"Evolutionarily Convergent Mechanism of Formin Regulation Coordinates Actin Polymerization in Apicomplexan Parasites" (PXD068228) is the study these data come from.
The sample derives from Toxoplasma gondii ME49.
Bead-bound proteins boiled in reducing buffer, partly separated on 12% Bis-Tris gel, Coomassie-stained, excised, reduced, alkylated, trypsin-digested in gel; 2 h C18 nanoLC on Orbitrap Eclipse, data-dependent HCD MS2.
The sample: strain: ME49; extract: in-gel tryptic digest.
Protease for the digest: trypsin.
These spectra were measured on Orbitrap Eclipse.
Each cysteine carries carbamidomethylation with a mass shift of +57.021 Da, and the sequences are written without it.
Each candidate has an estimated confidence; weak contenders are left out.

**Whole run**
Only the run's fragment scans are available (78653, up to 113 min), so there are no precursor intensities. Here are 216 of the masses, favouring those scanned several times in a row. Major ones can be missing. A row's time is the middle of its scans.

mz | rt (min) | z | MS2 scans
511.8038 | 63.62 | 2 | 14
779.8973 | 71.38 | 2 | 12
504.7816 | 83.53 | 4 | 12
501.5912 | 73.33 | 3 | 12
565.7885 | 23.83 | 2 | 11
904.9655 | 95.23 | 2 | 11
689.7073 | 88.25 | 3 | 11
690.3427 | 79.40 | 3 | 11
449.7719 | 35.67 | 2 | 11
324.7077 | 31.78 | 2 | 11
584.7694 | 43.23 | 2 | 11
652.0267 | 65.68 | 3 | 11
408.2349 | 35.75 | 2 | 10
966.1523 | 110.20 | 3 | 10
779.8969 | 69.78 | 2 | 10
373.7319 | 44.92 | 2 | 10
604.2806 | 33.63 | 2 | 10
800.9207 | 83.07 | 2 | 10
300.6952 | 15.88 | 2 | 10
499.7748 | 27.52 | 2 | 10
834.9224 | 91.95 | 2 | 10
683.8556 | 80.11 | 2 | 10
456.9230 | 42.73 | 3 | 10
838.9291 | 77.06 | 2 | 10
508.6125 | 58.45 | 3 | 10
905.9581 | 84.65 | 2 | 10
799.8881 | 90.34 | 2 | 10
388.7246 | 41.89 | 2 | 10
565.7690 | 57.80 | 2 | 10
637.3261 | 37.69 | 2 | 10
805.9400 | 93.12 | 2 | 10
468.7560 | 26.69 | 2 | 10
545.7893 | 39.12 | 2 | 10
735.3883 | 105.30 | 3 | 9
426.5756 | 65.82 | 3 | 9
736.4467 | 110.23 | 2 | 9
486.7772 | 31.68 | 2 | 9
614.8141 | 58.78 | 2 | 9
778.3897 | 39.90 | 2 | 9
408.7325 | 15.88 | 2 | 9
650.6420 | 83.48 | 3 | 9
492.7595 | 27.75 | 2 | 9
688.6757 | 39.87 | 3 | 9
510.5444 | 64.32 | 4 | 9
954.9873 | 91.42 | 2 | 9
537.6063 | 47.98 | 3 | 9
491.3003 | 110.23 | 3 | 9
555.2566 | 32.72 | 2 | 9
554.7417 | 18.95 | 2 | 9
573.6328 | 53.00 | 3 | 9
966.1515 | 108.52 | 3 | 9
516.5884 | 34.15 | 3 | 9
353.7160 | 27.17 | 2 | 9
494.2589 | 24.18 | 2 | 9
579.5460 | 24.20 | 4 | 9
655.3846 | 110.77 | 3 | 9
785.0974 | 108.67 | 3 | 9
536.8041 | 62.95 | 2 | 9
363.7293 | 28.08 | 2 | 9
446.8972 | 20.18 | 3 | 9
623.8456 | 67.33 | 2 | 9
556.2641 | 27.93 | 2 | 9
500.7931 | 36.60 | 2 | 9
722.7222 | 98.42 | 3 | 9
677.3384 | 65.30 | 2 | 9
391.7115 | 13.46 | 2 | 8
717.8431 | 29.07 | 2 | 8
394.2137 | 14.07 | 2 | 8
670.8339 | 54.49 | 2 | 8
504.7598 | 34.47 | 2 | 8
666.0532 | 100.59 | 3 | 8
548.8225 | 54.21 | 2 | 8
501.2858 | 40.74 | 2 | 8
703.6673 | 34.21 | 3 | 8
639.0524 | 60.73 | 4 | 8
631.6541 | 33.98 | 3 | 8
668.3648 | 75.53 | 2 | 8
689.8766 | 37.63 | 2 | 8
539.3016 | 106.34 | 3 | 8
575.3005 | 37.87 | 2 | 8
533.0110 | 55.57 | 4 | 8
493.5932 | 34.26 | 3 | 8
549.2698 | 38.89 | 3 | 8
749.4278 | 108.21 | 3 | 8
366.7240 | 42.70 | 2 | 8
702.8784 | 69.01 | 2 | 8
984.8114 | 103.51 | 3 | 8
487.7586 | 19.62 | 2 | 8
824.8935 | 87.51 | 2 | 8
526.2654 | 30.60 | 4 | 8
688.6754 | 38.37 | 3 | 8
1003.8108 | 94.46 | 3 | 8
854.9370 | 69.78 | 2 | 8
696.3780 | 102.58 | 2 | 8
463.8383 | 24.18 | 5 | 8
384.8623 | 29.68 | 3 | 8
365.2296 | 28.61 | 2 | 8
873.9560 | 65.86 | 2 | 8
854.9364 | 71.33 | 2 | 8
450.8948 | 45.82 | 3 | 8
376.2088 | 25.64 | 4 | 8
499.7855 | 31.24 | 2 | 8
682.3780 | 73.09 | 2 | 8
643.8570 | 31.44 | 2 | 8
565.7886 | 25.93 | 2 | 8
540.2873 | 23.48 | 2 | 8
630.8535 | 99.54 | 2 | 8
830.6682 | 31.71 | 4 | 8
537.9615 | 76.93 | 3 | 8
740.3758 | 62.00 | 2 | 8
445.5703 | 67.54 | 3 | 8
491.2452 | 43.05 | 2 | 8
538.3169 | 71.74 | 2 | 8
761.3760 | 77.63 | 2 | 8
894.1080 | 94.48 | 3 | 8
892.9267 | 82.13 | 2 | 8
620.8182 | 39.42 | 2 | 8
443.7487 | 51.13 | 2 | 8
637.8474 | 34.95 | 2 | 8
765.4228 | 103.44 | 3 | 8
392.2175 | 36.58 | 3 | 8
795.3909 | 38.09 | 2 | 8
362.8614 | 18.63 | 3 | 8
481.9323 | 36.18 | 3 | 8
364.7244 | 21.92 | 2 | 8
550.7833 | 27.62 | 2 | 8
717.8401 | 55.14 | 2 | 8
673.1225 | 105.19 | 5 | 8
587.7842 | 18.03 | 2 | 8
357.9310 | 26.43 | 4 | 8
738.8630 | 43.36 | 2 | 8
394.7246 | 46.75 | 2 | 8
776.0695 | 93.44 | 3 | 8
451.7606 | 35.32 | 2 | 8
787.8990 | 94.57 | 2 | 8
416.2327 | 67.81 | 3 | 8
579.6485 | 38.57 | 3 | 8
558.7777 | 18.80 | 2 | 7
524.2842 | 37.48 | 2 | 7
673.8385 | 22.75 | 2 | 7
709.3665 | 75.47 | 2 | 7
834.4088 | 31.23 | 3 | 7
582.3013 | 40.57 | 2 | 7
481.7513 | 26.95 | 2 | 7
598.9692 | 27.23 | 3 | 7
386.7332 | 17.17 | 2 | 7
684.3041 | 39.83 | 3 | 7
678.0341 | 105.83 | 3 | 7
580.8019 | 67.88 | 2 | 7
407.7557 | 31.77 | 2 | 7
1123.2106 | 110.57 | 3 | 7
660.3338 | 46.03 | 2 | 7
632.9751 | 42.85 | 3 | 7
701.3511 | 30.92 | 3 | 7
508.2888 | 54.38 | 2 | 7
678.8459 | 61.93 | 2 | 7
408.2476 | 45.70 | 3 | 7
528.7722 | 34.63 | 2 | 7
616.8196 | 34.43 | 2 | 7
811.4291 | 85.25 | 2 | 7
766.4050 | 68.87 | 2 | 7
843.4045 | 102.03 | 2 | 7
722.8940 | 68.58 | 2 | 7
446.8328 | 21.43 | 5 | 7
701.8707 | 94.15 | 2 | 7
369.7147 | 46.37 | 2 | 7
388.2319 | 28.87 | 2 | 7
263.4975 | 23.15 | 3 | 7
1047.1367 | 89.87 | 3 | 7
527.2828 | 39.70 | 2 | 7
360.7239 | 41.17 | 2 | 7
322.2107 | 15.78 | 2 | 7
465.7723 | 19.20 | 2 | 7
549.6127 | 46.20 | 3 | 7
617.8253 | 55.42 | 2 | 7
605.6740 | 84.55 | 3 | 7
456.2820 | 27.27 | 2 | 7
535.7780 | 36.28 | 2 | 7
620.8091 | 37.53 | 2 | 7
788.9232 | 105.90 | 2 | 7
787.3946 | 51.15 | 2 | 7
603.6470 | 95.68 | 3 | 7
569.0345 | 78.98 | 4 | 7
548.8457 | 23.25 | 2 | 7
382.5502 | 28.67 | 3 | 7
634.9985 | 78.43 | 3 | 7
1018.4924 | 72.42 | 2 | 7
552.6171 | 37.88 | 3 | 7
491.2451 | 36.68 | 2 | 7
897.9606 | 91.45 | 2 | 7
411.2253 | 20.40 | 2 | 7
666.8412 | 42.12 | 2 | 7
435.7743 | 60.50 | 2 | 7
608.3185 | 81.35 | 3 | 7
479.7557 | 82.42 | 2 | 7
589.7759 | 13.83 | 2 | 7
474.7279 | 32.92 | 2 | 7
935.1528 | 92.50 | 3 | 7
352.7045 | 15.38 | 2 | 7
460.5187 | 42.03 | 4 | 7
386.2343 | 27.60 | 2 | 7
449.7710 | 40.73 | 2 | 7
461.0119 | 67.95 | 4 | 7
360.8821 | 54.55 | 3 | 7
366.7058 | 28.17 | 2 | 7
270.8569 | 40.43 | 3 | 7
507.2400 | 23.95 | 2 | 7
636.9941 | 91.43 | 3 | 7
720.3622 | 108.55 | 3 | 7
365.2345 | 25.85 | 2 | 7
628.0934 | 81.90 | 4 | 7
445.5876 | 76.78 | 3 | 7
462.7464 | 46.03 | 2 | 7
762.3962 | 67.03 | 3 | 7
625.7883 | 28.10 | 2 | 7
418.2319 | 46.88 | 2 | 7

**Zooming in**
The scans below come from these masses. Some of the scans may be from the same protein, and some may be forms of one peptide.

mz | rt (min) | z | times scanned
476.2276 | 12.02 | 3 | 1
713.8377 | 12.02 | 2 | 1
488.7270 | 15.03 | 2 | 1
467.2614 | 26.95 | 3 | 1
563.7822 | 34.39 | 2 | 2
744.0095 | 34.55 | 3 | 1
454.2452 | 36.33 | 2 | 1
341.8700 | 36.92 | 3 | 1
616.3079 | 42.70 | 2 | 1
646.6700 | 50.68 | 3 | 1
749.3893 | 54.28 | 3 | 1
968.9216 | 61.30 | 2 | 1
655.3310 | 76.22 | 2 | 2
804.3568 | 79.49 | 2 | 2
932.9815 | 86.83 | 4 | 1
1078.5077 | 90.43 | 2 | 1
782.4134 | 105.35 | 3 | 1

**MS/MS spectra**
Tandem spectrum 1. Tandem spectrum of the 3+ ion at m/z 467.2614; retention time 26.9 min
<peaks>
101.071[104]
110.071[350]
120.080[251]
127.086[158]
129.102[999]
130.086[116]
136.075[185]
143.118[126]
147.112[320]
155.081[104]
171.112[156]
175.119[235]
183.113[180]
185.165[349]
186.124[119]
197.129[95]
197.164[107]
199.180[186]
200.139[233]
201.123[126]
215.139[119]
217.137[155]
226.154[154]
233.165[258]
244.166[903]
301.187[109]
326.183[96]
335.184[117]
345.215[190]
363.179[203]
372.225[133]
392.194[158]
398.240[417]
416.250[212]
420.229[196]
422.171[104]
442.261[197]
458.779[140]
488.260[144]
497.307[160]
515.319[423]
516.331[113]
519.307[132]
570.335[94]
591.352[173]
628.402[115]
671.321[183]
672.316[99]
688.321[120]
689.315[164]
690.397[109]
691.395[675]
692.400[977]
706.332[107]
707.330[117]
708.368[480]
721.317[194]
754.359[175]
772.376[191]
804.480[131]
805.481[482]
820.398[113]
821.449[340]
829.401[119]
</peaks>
Match: GPAHPPGGTLVATPK
Match probability: 99%
Source protein: AP2 domain transcription factor AP2IX-8 (AP2IX8, S8EVH8)
Annotated peaks:
y1-H2O: 129.102
y2: 244.166
y5: 515.319
y4-H2O: 398.240
imm H: 110.071
y1: 147.112
y4: 416.250
b4: 363.179
b9: 772.376
y3: 345.215
b8: 671.321
b9-H2O: 754.359
y5-H2O: 497.307
a2: 127.086
y2-H2O: 226.154
y11++: 519.307
a4: 335.184
y1-NH3: 130.086
y6: 628.402
b2: 155.081

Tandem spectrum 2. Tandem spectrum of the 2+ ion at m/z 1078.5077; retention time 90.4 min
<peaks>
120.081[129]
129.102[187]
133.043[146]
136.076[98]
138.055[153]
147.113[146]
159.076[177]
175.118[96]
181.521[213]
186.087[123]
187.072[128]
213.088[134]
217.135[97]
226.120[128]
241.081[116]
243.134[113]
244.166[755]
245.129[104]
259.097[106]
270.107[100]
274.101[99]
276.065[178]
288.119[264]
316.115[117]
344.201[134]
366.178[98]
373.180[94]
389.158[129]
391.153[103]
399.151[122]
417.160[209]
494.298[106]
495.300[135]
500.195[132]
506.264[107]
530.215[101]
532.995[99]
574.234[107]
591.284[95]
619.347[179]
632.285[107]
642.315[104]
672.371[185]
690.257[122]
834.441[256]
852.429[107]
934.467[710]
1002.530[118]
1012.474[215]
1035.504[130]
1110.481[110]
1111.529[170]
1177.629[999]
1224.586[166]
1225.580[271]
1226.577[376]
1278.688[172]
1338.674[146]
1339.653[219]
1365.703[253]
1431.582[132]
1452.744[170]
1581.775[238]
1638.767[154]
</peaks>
Match: TGEETGDTSTPFVSQLFDPK
Match probability: 99%
Source protein: AP2 domain transcription factor AP2IX-8 (AP2IX8, S8EVH8)
Annotated peaks:
y10: 1177.629
y2: 244.166
b3: 288.119
y7: 834.441
y12: 1365.703
y14: 1581.775
b4: 417.160
y1-H2O: 129.102
internal-PFVSQL: 672.371
y5: 619.347
b2: 159.076
y11: 1278.688
y1: 147.113
b5-H2O: 500.195
imm F: 120.081
b4-H2O: 399.151
b7: 690.257
internal-GEE: 316.115
y4: 506.264
b3-H2O: 270.107
internal-TGD: 274.101

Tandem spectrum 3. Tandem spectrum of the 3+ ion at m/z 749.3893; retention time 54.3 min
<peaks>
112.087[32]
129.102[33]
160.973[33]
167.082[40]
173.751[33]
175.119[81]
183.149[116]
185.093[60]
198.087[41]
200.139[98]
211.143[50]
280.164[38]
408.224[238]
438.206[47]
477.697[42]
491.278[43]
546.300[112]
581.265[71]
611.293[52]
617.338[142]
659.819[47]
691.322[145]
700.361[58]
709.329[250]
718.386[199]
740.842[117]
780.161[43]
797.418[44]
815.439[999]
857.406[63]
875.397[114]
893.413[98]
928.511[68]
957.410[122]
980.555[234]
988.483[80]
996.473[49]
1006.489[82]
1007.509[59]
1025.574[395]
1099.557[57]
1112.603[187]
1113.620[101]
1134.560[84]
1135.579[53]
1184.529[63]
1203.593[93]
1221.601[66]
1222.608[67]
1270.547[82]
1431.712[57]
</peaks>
Match: EGSVHAQPSLQSPLPTAGTVNR
Match probability: 99%
Source protein: AP2 domain transcription factor AP2IX-8 (AP2IX8, S8EVH8)
Annotated peaks:
y8: 815.439
y10: 1025.574
b7: 709.329
y8++: 408.224
y7: 718.386
y11: 1112.603
b7-H2O: 691.322
y6: 617.338
internal-PL-CO: 183.149
b9-H2O: 875.397
y5: 546.300
b9: 893.413
b12-H2O: 1203.593
b11: 1134.560
b10: 1006.489
y1: 175.119
b10-H2O: 988.483
b6: 581.265
y9: 928.511
b12 13C: 1222.608
b12: 1221.601
internal-PS: 185.093
y7-H2O: 700.361
b14: 1431.712
b12++: 611.293
internal-PL: 211.143
b9-H2O++: 438.206
b13++: 659.819
y8-H2O: 797.418
internal-PS-H2O: 167.082
imm R-NH3: 112.087

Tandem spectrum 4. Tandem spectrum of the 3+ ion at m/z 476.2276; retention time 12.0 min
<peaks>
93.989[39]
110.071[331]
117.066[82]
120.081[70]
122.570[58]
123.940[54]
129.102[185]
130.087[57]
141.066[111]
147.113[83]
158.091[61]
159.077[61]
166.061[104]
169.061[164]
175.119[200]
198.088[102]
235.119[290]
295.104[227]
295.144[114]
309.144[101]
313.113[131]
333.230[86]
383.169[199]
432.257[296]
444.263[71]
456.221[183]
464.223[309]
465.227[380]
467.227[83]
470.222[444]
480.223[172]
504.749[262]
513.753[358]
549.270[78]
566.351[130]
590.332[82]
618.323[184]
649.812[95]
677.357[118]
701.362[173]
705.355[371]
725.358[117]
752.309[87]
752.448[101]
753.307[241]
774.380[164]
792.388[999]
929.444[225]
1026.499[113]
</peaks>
Match: QGGSAPHSSGEGSLR
Match probability: 99%
Source protein: RRM domain-containing protein (TGME49_206670, S8F8N1)
Annotated peaks:
y8: 792.388
precursor-H2O+++: 470.222
y9++: 465.227
y7: 705.355
y10++: 513.753
imm H: 110.071
y4: 432.257
internal-PH: 235.119
y10-H2O++: 504.749
y9: 929.444
y1: 175.119
b5-H2O: 383.169
y6: 618.323
y9-H2O++: 456.221
b6-H2O: 480.223
b2-NH3: 169.061
y8-H2O: 774.380
b4-NH3: 313.113
y10: 1026.499
internal-SA-H2O: 141.066
b7-H2O++: 309.144
y14++: 649.812
y11++: 549.270
a2: 158.091
internal-SA: 159.077

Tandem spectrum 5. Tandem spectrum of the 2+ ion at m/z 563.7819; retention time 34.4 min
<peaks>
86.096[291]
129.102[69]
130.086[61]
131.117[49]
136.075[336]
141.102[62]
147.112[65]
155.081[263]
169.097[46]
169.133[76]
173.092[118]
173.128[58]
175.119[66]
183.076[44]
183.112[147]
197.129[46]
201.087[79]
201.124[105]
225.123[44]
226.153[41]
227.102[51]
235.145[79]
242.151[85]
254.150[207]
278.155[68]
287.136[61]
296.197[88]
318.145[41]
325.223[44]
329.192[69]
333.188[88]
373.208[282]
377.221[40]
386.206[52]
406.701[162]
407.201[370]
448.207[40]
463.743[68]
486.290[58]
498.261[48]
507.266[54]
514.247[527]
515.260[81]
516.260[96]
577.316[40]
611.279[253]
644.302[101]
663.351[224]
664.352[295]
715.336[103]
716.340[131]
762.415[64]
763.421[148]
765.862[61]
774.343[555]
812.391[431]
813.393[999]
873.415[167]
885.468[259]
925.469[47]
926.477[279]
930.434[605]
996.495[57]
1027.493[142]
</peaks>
Match: VPGVYYDSAR
Match probability: 99%
Source protein: AP2 domain transcription factor AP2IX-8 (AP2IX8, S8EVH8)
Annotated peaks:
y8: 930.434
y6: 774.343
y9++: 514.247
imm Y: 136.075
y5: 611.279
b3: 254.150
y7: 873.415
y9: 1027.493
y3: 333.188
a2: 169.133
y1: 175.119
b2: 197.129
a3: 226.153

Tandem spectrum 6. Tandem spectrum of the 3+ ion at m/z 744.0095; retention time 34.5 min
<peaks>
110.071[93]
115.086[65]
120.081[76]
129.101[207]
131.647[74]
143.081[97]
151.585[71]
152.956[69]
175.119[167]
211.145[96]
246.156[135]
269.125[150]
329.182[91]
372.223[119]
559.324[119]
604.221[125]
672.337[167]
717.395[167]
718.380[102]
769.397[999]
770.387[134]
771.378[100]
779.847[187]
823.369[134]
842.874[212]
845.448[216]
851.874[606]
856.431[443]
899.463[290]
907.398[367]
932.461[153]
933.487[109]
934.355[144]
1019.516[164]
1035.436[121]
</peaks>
Match: AASGLQGSFESDSHSPPQASGGR
Match probability: 90%
Source protein: RRM domain-containing protein (TGME49_206670, S8F8N1)
Annotated peaks:
y8: 769.397
y17++: 851.874
y9: 856.431
y18-NH3++: 907.398
y17-H2O++: 842.874
b16++: 779.847
b8: 672.337
y1: 175.119
b4-H2O: 269.125
y16++: 823.369
b2: 143.081
imm H: 110.071
internal-ASGL: 329.182
imm F: 120.081
a2: 115.086

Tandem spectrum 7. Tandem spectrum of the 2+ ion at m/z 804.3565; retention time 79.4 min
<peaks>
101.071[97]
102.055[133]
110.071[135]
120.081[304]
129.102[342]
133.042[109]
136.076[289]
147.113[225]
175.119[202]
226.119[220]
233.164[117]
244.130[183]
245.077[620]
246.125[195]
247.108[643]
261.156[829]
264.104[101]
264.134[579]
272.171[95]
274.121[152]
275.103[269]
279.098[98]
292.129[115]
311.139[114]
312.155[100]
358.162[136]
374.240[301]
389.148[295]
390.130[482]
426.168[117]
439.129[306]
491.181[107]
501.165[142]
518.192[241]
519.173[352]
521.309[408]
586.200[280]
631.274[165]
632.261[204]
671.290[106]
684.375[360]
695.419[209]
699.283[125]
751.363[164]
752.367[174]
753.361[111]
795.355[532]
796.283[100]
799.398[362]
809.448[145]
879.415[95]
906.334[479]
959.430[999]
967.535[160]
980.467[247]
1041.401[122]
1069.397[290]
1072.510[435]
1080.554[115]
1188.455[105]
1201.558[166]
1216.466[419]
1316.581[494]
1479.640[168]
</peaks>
Match: QYDELCDYFINK
Match probability: 99%
Source protein: RRM domain-containing protein (TGME49_206670, S8F8N1)
Annotated peaks:
y7: 959.430
y2: 261.156
internal-DE: 245.077
a2: 264.134
precursor-H2O++: 795.355
y10: 1316.581
b3-NH3: 390.130
b7-H2O: 906.334
y8: 1072.510
b9-H2O: 1216.466
y4: 521.309
y6: 799.398
y5: 684.375
b4-NH3: 519.173
y1-H2O: 129.102
internal-CDY: 439.129
imm F: 120.081
y3: 374.240
b3-H2O: 389.148
b8-H2O: 1069.397
imm Y: 136.076
internal-CDYF: 586.200
b2-NH3: 275.103
b4-H2O: 518.192
y1: 147.113
b5-NH3: 632.261
y2-NH3: 244.130
y11: 1479.640
y9: 1201.558
b5-H2O: 631.274
b2-H2O: 274.121
internal-DEL: 358.162
imm E: 102.055
internal-DYF: 426.168
b2: 292.129
internal-YF: 311.139
imm C(cam): 133.042
internal-YD: 279.098
a1: 101.071

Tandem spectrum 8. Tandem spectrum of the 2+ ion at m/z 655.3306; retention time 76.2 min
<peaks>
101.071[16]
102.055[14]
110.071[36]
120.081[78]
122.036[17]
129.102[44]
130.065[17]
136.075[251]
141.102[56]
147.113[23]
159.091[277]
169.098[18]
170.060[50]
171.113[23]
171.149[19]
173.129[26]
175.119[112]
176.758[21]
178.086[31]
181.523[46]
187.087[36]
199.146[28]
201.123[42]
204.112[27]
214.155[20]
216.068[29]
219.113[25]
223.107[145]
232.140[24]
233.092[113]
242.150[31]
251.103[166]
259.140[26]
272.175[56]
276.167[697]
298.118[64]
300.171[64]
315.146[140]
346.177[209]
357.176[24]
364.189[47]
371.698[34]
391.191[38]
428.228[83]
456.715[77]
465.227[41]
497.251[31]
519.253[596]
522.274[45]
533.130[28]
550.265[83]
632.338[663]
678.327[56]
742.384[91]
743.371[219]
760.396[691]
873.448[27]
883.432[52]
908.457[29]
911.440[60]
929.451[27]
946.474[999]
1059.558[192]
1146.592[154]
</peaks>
Match: YSIWQLGADTR
Match probability: 99%
Source protein: RRM domain-containing protein (TGME49_206670, S8F8N1)
Annotated peaks:
y8: 946.474
y2: 276.167
y7: 760.396
y6: 632.338
y5: 519.253
imm W: 159.091
imm Y: 136.075
y7-NH3: 743.371
b3-H2O: 346.177
y9: 1059.558
b2: 251.103
y10: 1146.592
a2: 223.107
internal-WQ: 315.146
b2-H2O: 233.092
y1: 175.119
y7-H2O: 742.384
b4: 550.265
internal-IWQ: 428.228
internal-IW: 300.171
internal-IW-CO: 272.175
b5: 678.327
b3: 364.189
a4: 522.274
internal-SI: 201.123
y8-NH3++: 465.227
y3: 391.191
y7-H2O++: 371.698
internal-QL: 242.150
y8-NH3: 929.451
internal-SI-CO: 173.129
y2-NH3: 259.140
internal-LGAD: 357.176
internal-LG: 171.113
internal-QL-CO: 214.155
imm Q: 101.071

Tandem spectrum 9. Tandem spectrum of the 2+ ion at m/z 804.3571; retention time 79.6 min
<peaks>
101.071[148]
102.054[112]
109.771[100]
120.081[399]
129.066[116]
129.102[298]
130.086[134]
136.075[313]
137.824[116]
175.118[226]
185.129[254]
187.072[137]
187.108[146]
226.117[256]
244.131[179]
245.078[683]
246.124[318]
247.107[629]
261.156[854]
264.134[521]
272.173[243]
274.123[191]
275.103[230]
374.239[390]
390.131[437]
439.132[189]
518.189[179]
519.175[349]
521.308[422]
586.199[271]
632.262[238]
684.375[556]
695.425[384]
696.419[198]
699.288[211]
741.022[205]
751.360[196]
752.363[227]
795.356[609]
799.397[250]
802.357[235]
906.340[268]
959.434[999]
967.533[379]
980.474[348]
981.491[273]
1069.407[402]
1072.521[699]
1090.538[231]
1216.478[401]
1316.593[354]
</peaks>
The same precursor as scan 7 and at about the same time. Recurring here: scan 7's y2, y3, y4, y5, y6, y7, y8 and y10.
Match: QYDELCDYFINK
Match probability: 99%
Source protein: RRM domain-containing protein (TGME49_206670, S8F8N1)
Annotated peaks:
y7: 959.434
y2: 261.156
y8: 1072.521
internal-DE: 245.078
precursor-H2O++: 795.356
y5: 684.375
a2: 264.134
b3-NH3: 390.131
y4: 521.308
b8-H2O: 1069.407
b9-H2O: 1216.478
imm F: 120.081
y3: 374.239
y10: 1316.593
b4-NH3: 519.175
imm Y: 136.075
y1-H2O: 129.102
internal-CDYF: 586.199
b7-H2O: 906.340
y6: 799.397
b5-NH3: 632.262
b2-NH3: 275.103
b2-H2O: 274.123
internal-CDY: 439.132
b4-H2O: 518.189
y2-NH3: 244.131
a1: 101.071
y1-NH3: 130.086
imm E: 102.054

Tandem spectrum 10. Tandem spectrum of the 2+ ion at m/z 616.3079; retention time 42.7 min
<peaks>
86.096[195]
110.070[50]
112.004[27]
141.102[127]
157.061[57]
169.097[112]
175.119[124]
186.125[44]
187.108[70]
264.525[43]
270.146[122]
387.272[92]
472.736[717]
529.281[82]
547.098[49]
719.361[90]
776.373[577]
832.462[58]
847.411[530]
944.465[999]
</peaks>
Match: SSLPAGCGDLVR
Match probability: 99%
Source protein: AP2 domain transcription factor AP2IX-8 (AP2IX8, S8EVH8)
Annotated peaks:
y9: 944.465
y9++: 472.736
y7: 776.373
y8: 847.411
imm L/I: 86.096
internal-PA-CO: 141.102
y1: 175.119
b3-H2O: 270.146
internal-PA: 169.097
y3: 387.272
y6: 719.361
y10++: 529.281
b2-H2O: 157.061

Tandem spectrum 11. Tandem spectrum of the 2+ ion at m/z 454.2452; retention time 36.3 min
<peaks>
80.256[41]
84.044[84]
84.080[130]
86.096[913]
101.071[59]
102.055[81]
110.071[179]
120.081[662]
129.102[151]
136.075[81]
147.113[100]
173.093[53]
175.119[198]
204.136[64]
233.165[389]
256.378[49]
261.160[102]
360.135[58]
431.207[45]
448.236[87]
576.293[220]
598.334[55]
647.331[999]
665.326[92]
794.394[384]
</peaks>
Match: LFAQCIR
Match probability: 99%
Source protein: AP2 domain transcription factor AP2IX-8 (AP2IX8, S8EVH8)
Annotated peaks:
y5: 647.331
imm L/I: 86.096
imm F: 120.081
a2: 233.165
y6: 794.394
y4: 576.293
y1: 175.119
b2: 261.160
y3: 448.236
imm Q-NH3: 84.044
imm Q: 101.071
internal-AQC: 360.135
y3-NH3: 431.207

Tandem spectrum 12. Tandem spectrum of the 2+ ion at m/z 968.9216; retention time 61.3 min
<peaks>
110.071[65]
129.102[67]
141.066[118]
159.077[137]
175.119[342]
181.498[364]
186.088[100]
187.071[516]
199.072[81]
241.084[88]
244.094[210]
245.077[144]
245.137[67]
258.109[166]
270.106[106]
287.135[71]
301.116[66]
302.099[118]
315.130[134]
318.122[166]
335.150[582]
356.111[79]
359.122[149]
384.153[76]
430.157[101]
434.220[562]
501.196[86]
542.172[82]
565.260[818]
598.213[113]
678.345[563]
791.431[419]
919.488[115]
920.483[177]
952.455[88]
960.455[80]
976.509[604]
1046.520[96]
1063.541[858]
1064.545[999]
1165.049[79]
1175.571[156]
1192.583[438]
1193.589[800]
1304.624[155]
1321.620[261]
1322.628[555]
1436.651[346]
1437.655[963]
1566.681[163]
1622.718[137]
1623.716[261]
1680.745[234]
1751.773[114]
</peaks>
Match: GEAGGEDEESGQLLMVCR
Match probability: 99%
Source protein: RRM domain-containing protein (TGME49_206670, S8F8N1)
Annotated peaks:
y9 13C: 1064.545
y9: 1063.541
y4: 565.260
y8: 976.509
y2: 335.150
y5: 678.345
y3: 434.220
b2: 187.071
y10: 1192.583
y6: 791.431
y12: 1436.651
y1: 175.119
y11: 1321.620
y14 13C: 1623.716
internal-GGE: 244.094
b3: 258.109
y2-NH3: 318.122
internal-GGED: 359.122
internal-ED: 245.077
a2: 159.077
y14: 1622.718
b4: 315.130
internal-GED: 302.099
y7: 919.488
b7-H2O: 598.213
internal-GQ: 186.088
y9-NH3: 1046.520
b6: 501.196
a4: 287.135

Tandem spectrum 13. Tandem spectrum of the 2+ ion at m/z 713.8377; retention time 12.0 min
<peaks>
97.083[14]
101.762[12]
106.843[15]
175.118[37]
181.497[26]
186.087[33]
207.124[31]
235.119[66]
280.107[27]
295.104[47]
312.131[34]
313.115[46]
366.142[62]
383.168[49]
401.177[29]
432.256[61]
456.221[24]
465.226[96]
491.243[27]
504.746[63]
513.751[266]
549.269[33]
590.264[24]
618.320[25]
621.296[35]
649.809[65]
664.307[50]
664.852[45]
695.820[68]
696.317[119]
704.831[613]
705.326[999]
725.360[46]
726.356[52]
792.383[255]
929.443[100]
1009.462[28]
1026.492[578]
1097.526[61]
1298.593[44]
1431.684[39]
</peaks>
The same neutral mass as scan 4, at another charge and at about the same time. The peaks in common include that scan's y6, y8, y9, y9++, y10, y10++, y11++ and y14++.
Match: QGGSAPHSSGEGSLR
Match probability: 99%
Source protein: RRM domain-containing protein (TGME49_206670, S8F8N1)
Annotated peaks:
precursor-NH3++: 705.326
precursor-H2O++: 704.831
y10: 1026.492
y10++: 513.751
y8: 792.383
y9: 929.443
y9++: 465.226
internal-PH: 235.119
y14++: 649.809
y10-H2O++: 504.746
y11: 1097.526
y4: 432.256
b5-H2O: 383.168
b4-NH3: 313.115
y1: 175.118
y13++: 621.296
b4-H2O: 312.131
b2: 186.087
y11++: 549.269
internal-PH-CO: 207.124
b5: 401.177
y10-NH3: 1009.462
y6: 618.320
y9-H2O++: 456.221

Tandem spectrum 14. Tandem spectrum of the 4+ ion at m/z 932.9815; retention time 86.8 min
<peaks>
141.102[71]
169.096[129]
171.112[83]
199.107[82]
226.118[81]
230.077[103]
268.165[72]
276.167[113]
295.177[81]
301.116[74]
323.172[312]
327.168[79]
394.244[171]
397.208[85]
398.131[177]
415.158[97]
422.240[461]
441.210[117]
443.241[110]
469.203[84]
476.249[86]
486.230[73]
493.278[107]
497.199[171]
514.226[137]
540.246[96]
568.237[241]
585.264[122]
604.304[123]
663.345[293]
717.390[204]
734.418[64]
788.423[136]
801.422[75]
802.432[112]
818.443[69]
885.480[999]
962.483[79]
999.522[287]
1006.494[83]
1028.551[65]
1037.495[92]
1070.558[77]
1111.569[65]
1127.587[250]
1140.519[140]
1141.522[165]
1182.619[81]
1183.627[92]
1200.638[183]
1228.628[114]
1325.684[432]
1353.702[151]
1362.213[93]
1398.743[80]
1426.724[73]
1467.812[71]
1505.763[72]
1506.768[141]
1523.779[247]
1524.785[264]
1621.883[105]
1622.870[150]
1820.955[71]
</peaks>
Match: DNAGGVAPGPAVPALDPVHAINTAPTPTGANPALQAETR
Match probability: 98%
Source protein: AP2 domain transcription factor AP2IX-8 (AP2IX8, S8EVH8)
Annotated peaks:
y8: 885.480
internal-PGPAV: 422.240
y13: 1325.684
internal-APGP: 323.172
y13++: 663.345
y9: 999.522
y15 13C: 1524.785
y11: 1127.587
y15: 1523.779
b7-NH3: 568.237
y6: 717.390
b5-NH3: 398.131
b6-NH3: 497.199
y27-NH3++: 1353.702
b33++: 1506.768
b6: 514.226
y7: 788.423
internal-AP: 169.096
y5: 604.304
b7: 585.264
internal-PTGAN: 441.210
y12: 1228.628
y2: 276.167
y8++: 443.241
b2: 230.077
b5: 415.158
y27++: 1362.213
y4: 476.249
internal-PALD: 397.208
b12: 1006.494
internal-VA: 171.112
internal-PT: 199.107
internal-APG: 226.118
internal-PTGA: 327.168
y10: 1070.558
b3: 301.116
y14: 1426.724
a6: 486.230
y15-H2O: 1505.763
internal-VAP: 268.165
internal-AP-CO: 141.102

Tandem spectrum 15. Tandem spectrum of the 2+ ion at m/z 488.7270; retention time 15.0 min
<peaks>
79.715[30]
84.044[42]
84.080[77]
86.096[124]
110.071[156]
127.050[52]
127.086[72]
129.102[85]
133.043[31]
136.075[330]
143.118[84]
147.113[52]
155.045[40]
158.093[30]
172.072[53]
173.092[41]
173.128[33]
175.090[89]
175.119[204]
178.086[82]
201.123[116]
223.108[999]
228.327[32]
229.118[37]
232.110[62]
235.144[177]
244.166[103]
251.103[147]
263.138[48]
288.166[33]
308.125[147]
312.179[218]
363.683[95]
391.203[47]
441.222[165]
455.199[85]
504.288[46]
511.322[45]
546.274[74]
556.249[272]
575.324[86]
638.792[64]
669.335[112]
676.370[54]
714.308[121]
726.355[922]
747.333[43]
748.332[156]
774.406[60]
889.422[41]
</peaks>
Match: SYGLDEHR
Match probability: 99%
Source protein: RRM domain-containing protein (TGME49_206670, S8F8N1)
Annotated peaks:
a2: 223.108
y6: 726.355
imm Y: 136.075
y4: 556.249
y2: 312.179
y1: 175.119
y3: 441.222
imm H: 110.071
b3: 308.125
b2: 251.103
imm L/I: 86.096
internal-LD-CO: 201.123
y5: 669.335
y6++: 363.683
imm E-H2O: 84.044
y7: 889.422
internal-LD: 229.118
y1-NH3: 158.093
Further peaks fit a co-eluting peptide: GNETALM(ox)PK (2+), giving y1 147.113, b2 172.072, y2 244.166, y3 391.203, y4 504.288, y5 575.324, y6 676.370

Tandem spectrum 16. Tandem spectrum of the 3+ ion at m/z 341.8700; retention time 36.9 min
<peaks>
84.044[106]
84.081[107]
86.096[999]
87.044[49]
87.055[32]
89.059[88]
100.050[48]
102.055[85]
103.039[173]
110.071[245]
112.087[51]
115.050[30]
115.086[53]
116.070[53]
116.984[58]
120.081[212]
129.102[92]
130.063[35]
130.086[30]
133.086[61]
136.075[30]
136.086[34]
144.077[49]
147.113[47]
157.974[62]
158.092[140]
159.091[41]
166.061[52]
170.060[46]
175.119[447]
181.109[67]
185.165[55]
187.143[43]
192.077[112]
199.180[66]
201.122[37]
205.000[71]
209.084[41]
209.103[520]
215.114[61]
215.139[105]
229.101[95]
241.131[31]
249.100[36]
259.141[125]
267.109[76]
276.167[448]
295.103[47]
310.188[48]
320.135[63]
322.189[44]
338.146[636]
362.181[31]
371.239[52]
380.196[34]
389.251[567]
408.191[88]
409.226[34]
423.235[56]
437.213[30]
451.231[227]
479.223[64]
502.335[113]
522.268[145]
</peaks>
Match: AHELALLTR
Match probability: 99%
Source protein: AP2 domain transcription factor AP2IX-8 (AP2IX8, S8EVH8)
Annotated peaks:
imm L/I: 86.096
b3: 338.146
y3: 389.251
b2: 209.103
y2: 276.167
y1: 175.119
imm H: 110.071
b4: 451.231
b5: 522.268
y1-NH3: 158.092
y2-NH3: 259.141
y4: 502.335
imm E-H2O: 84.044
internal-LT: 215.139
imm E: 102.055
internal-HE: 267.109
a2: 181.109
b3-H2O: 320.135
a4: 423.235
y3-H2O: 371.239
imm R-NH3: 112.087
internal-LT-CO: 187.143
internal-HE-H2O: 249.100
internal-HEL: 380.196
internal-HEL-H2O: 362.181

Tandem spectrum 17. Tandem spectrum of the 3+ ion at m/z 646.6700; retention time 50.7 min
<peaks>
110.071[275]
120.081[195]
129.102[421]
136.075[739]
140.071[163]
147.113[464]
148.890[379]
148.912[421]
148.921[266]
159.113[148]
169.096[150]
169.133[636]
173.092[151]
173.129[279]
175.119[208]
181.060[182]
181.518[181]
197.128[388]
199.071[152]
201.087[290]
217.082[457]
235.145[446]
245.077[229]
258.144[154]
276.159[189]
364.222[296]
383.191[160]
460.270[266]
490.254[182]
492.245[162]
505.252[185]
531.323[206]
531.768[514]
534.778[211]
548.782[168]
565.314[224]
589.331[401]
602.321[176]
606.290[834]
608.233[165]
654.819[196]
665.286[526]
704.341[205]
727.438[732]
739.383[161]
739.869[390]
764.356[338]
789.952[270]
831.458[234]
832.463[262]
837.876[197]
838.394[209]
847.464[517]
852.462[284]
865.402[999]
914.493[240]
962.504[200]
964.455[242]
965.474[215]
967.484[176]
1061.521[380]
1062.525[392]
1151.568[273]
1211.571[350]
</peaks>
Match: DEDGKRPGGALDPVALAEK
Match probability: 99%
Source protein: AP2 domain transcription factor AP2IX-8 (AP2IX8, S8EVH8)
Annotated peaks:
b12++: 606.290
y7: 727.438
y17++: 847.464
y1: 147.113
a2: 217.082
y1-H2O: 129.102
b15++: 739.869
b12: 1211.571
y7++: 364.222
y16++: 789.952
y4: 460.270
b2: 245.077
y17+++: 565.314
y5: 531.323
b14++: 704.341
b13++: 654.819
y2: 276.159
b11++: 548.782
internal-DPVA: 383.191
y2-H2O: 258.144
Further peaks fit a co-eluting peptide: ETPVTVCGWSR (2+), giving y1 175.119, y4 505.252, y5 665.286, y6 764.356, y7 865.402, y9 1061.521

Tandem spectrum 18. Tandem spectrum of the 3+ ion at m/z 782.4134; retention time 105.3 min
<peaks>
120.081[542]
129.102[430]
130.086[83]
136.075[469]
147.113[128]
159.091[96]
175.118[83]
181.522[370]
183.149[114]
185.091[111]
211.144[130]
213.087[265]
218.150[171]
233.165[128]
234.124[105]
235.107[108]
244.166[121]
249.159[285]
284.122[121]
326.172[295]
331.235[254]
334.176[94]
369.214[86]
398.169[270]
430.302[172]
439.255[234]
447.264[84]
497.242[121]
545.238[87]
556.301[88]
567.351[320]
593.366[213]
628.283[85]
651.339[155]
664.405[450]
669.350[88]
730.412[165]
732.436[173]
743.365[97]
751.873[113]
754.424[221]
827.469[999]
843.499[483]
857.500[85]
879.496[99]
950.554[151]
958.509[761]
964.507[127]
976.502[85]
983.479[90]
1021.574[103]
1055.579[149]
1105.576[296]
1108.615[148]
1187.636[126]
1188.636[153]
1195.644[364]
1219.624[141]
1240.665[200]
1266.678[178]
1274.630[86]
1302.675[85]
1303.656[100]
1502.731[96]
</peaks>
Match: YIKPLDLPDANFMYAYVIAK
Match probability: 99%
Source protein: RRM domain-containing protein (TGME49_206670, S8F8N1)
Annotated peaks:
y7: 827.469
y8: 958.509
imm F: 120.081
b7: 843.499
imm Y: 136.075
y6: 664.405
y1-H2O: 129.102
y9: 1105.576
internal-PLD: 326.172
a2: 249.159
internal-YAY: 398.169
internal-PD: 213.087
y3: 331.235
internal-PLDL: 439.255
y5: 593.366
b11: 1240.665
y4: 430.302
y2: 218.150
b6: 730.412
internal-PLDLPD: 651.339
b9: 1055.579
b10-H2O: 1108.615
y10: 1219.624
internal-PL: 211.144
y1: 147.113
internal-YAYV: 497.242
internal-PDA: 284.122
internal-PL-CO: 183.149
y13++: 751.873
internal-PD-CO: 185.091
internal-YA: 235.107
y13-NH3++: 743.365
y13: 1502.731
internal-AYV: 334.176
internal-PDANF: 545.238
internal-AYVI: 447.264
y1-NH3: 130.086

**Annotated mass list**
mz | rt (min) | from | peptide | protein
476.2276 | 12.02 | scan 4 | QGGSAPHSSGEGSLR | RRM domain-containing protein (S8F8N1)
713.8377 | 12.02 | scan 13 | QGGSAPHSSGEGSLR | RRM domain-containing protein (S8F8N1)
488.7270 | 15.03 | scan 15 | SYGLDEHR | RRM domain-containing protein (S8F8N1)
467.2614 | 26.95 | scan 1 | GPAHPPGGTLVATPK | AP2IX8
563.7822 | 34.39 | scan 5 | VPGVYYDSAR | AP2IX8
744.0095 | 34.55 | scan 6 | AASGLQGSFESDSHSPPQASGGR | RRM domain-containing protein (S8F8N1)
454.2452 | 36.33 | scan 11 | LFAQCIR | AP2IX8
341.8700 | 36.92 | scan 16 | AHELALLTR | AP2IX8
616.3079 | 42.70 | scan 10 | SSLPAGCGDLVR | AP2IX8
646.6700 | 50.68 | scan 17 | DEDGKRPGGALDPVALAEK | AP2IX8
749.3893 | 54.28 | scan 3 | EGSVHAQPSLQSPLPTAGTVNR | AP2IX8
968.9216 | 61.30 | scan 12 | GEAGGEDEESGQLLMVCR | RRM domain-containing protein (S8F8N1)
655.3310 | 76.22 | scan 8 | YSIWQLGADTR | RRM domain-containing protein (S8F8N1)
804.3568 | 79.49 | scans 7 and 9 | QYDELCDYFINK | RRM domain-containing protein (S8F8N1)
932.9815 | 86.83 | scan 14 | DNAGGVAPGPAVPALDPVHAINTAPTPTGANPALQAETR | AP2IX8
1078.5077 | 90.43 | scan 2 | TGEETGDTSTPFVSQLFDPK | AP2IX8
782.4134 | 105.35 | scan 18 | YIKPLDLPDANFMYAYVIAK | RRM domain-containing protein (S8F8N1)

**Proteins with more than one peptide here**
- Scans 1, 2, 3, 5, 10, 11, 14, 16 and 17: 9 peptides of AP2 domain transcription factor AP2IX-8 (AP2IX8, S8EVH8). These scans cover residues 420-441, 550-564, 660-678, 685-694, 722-730, 1058-1096, 1274-1285, 1353-1372 and 1676-1682 of its 1753 residues.
- Scans 4, 6, 7, 8, 9, 12, 13, 15 and 18: 7 peptides of RRM domain-containing protein (TGME49_206670, S8F8N1). These scans cover residues 1835-1842, 1864-1886, 1924-1941, 1989-2014, 2019-2030 and 2052-2071 of its 2071 residues.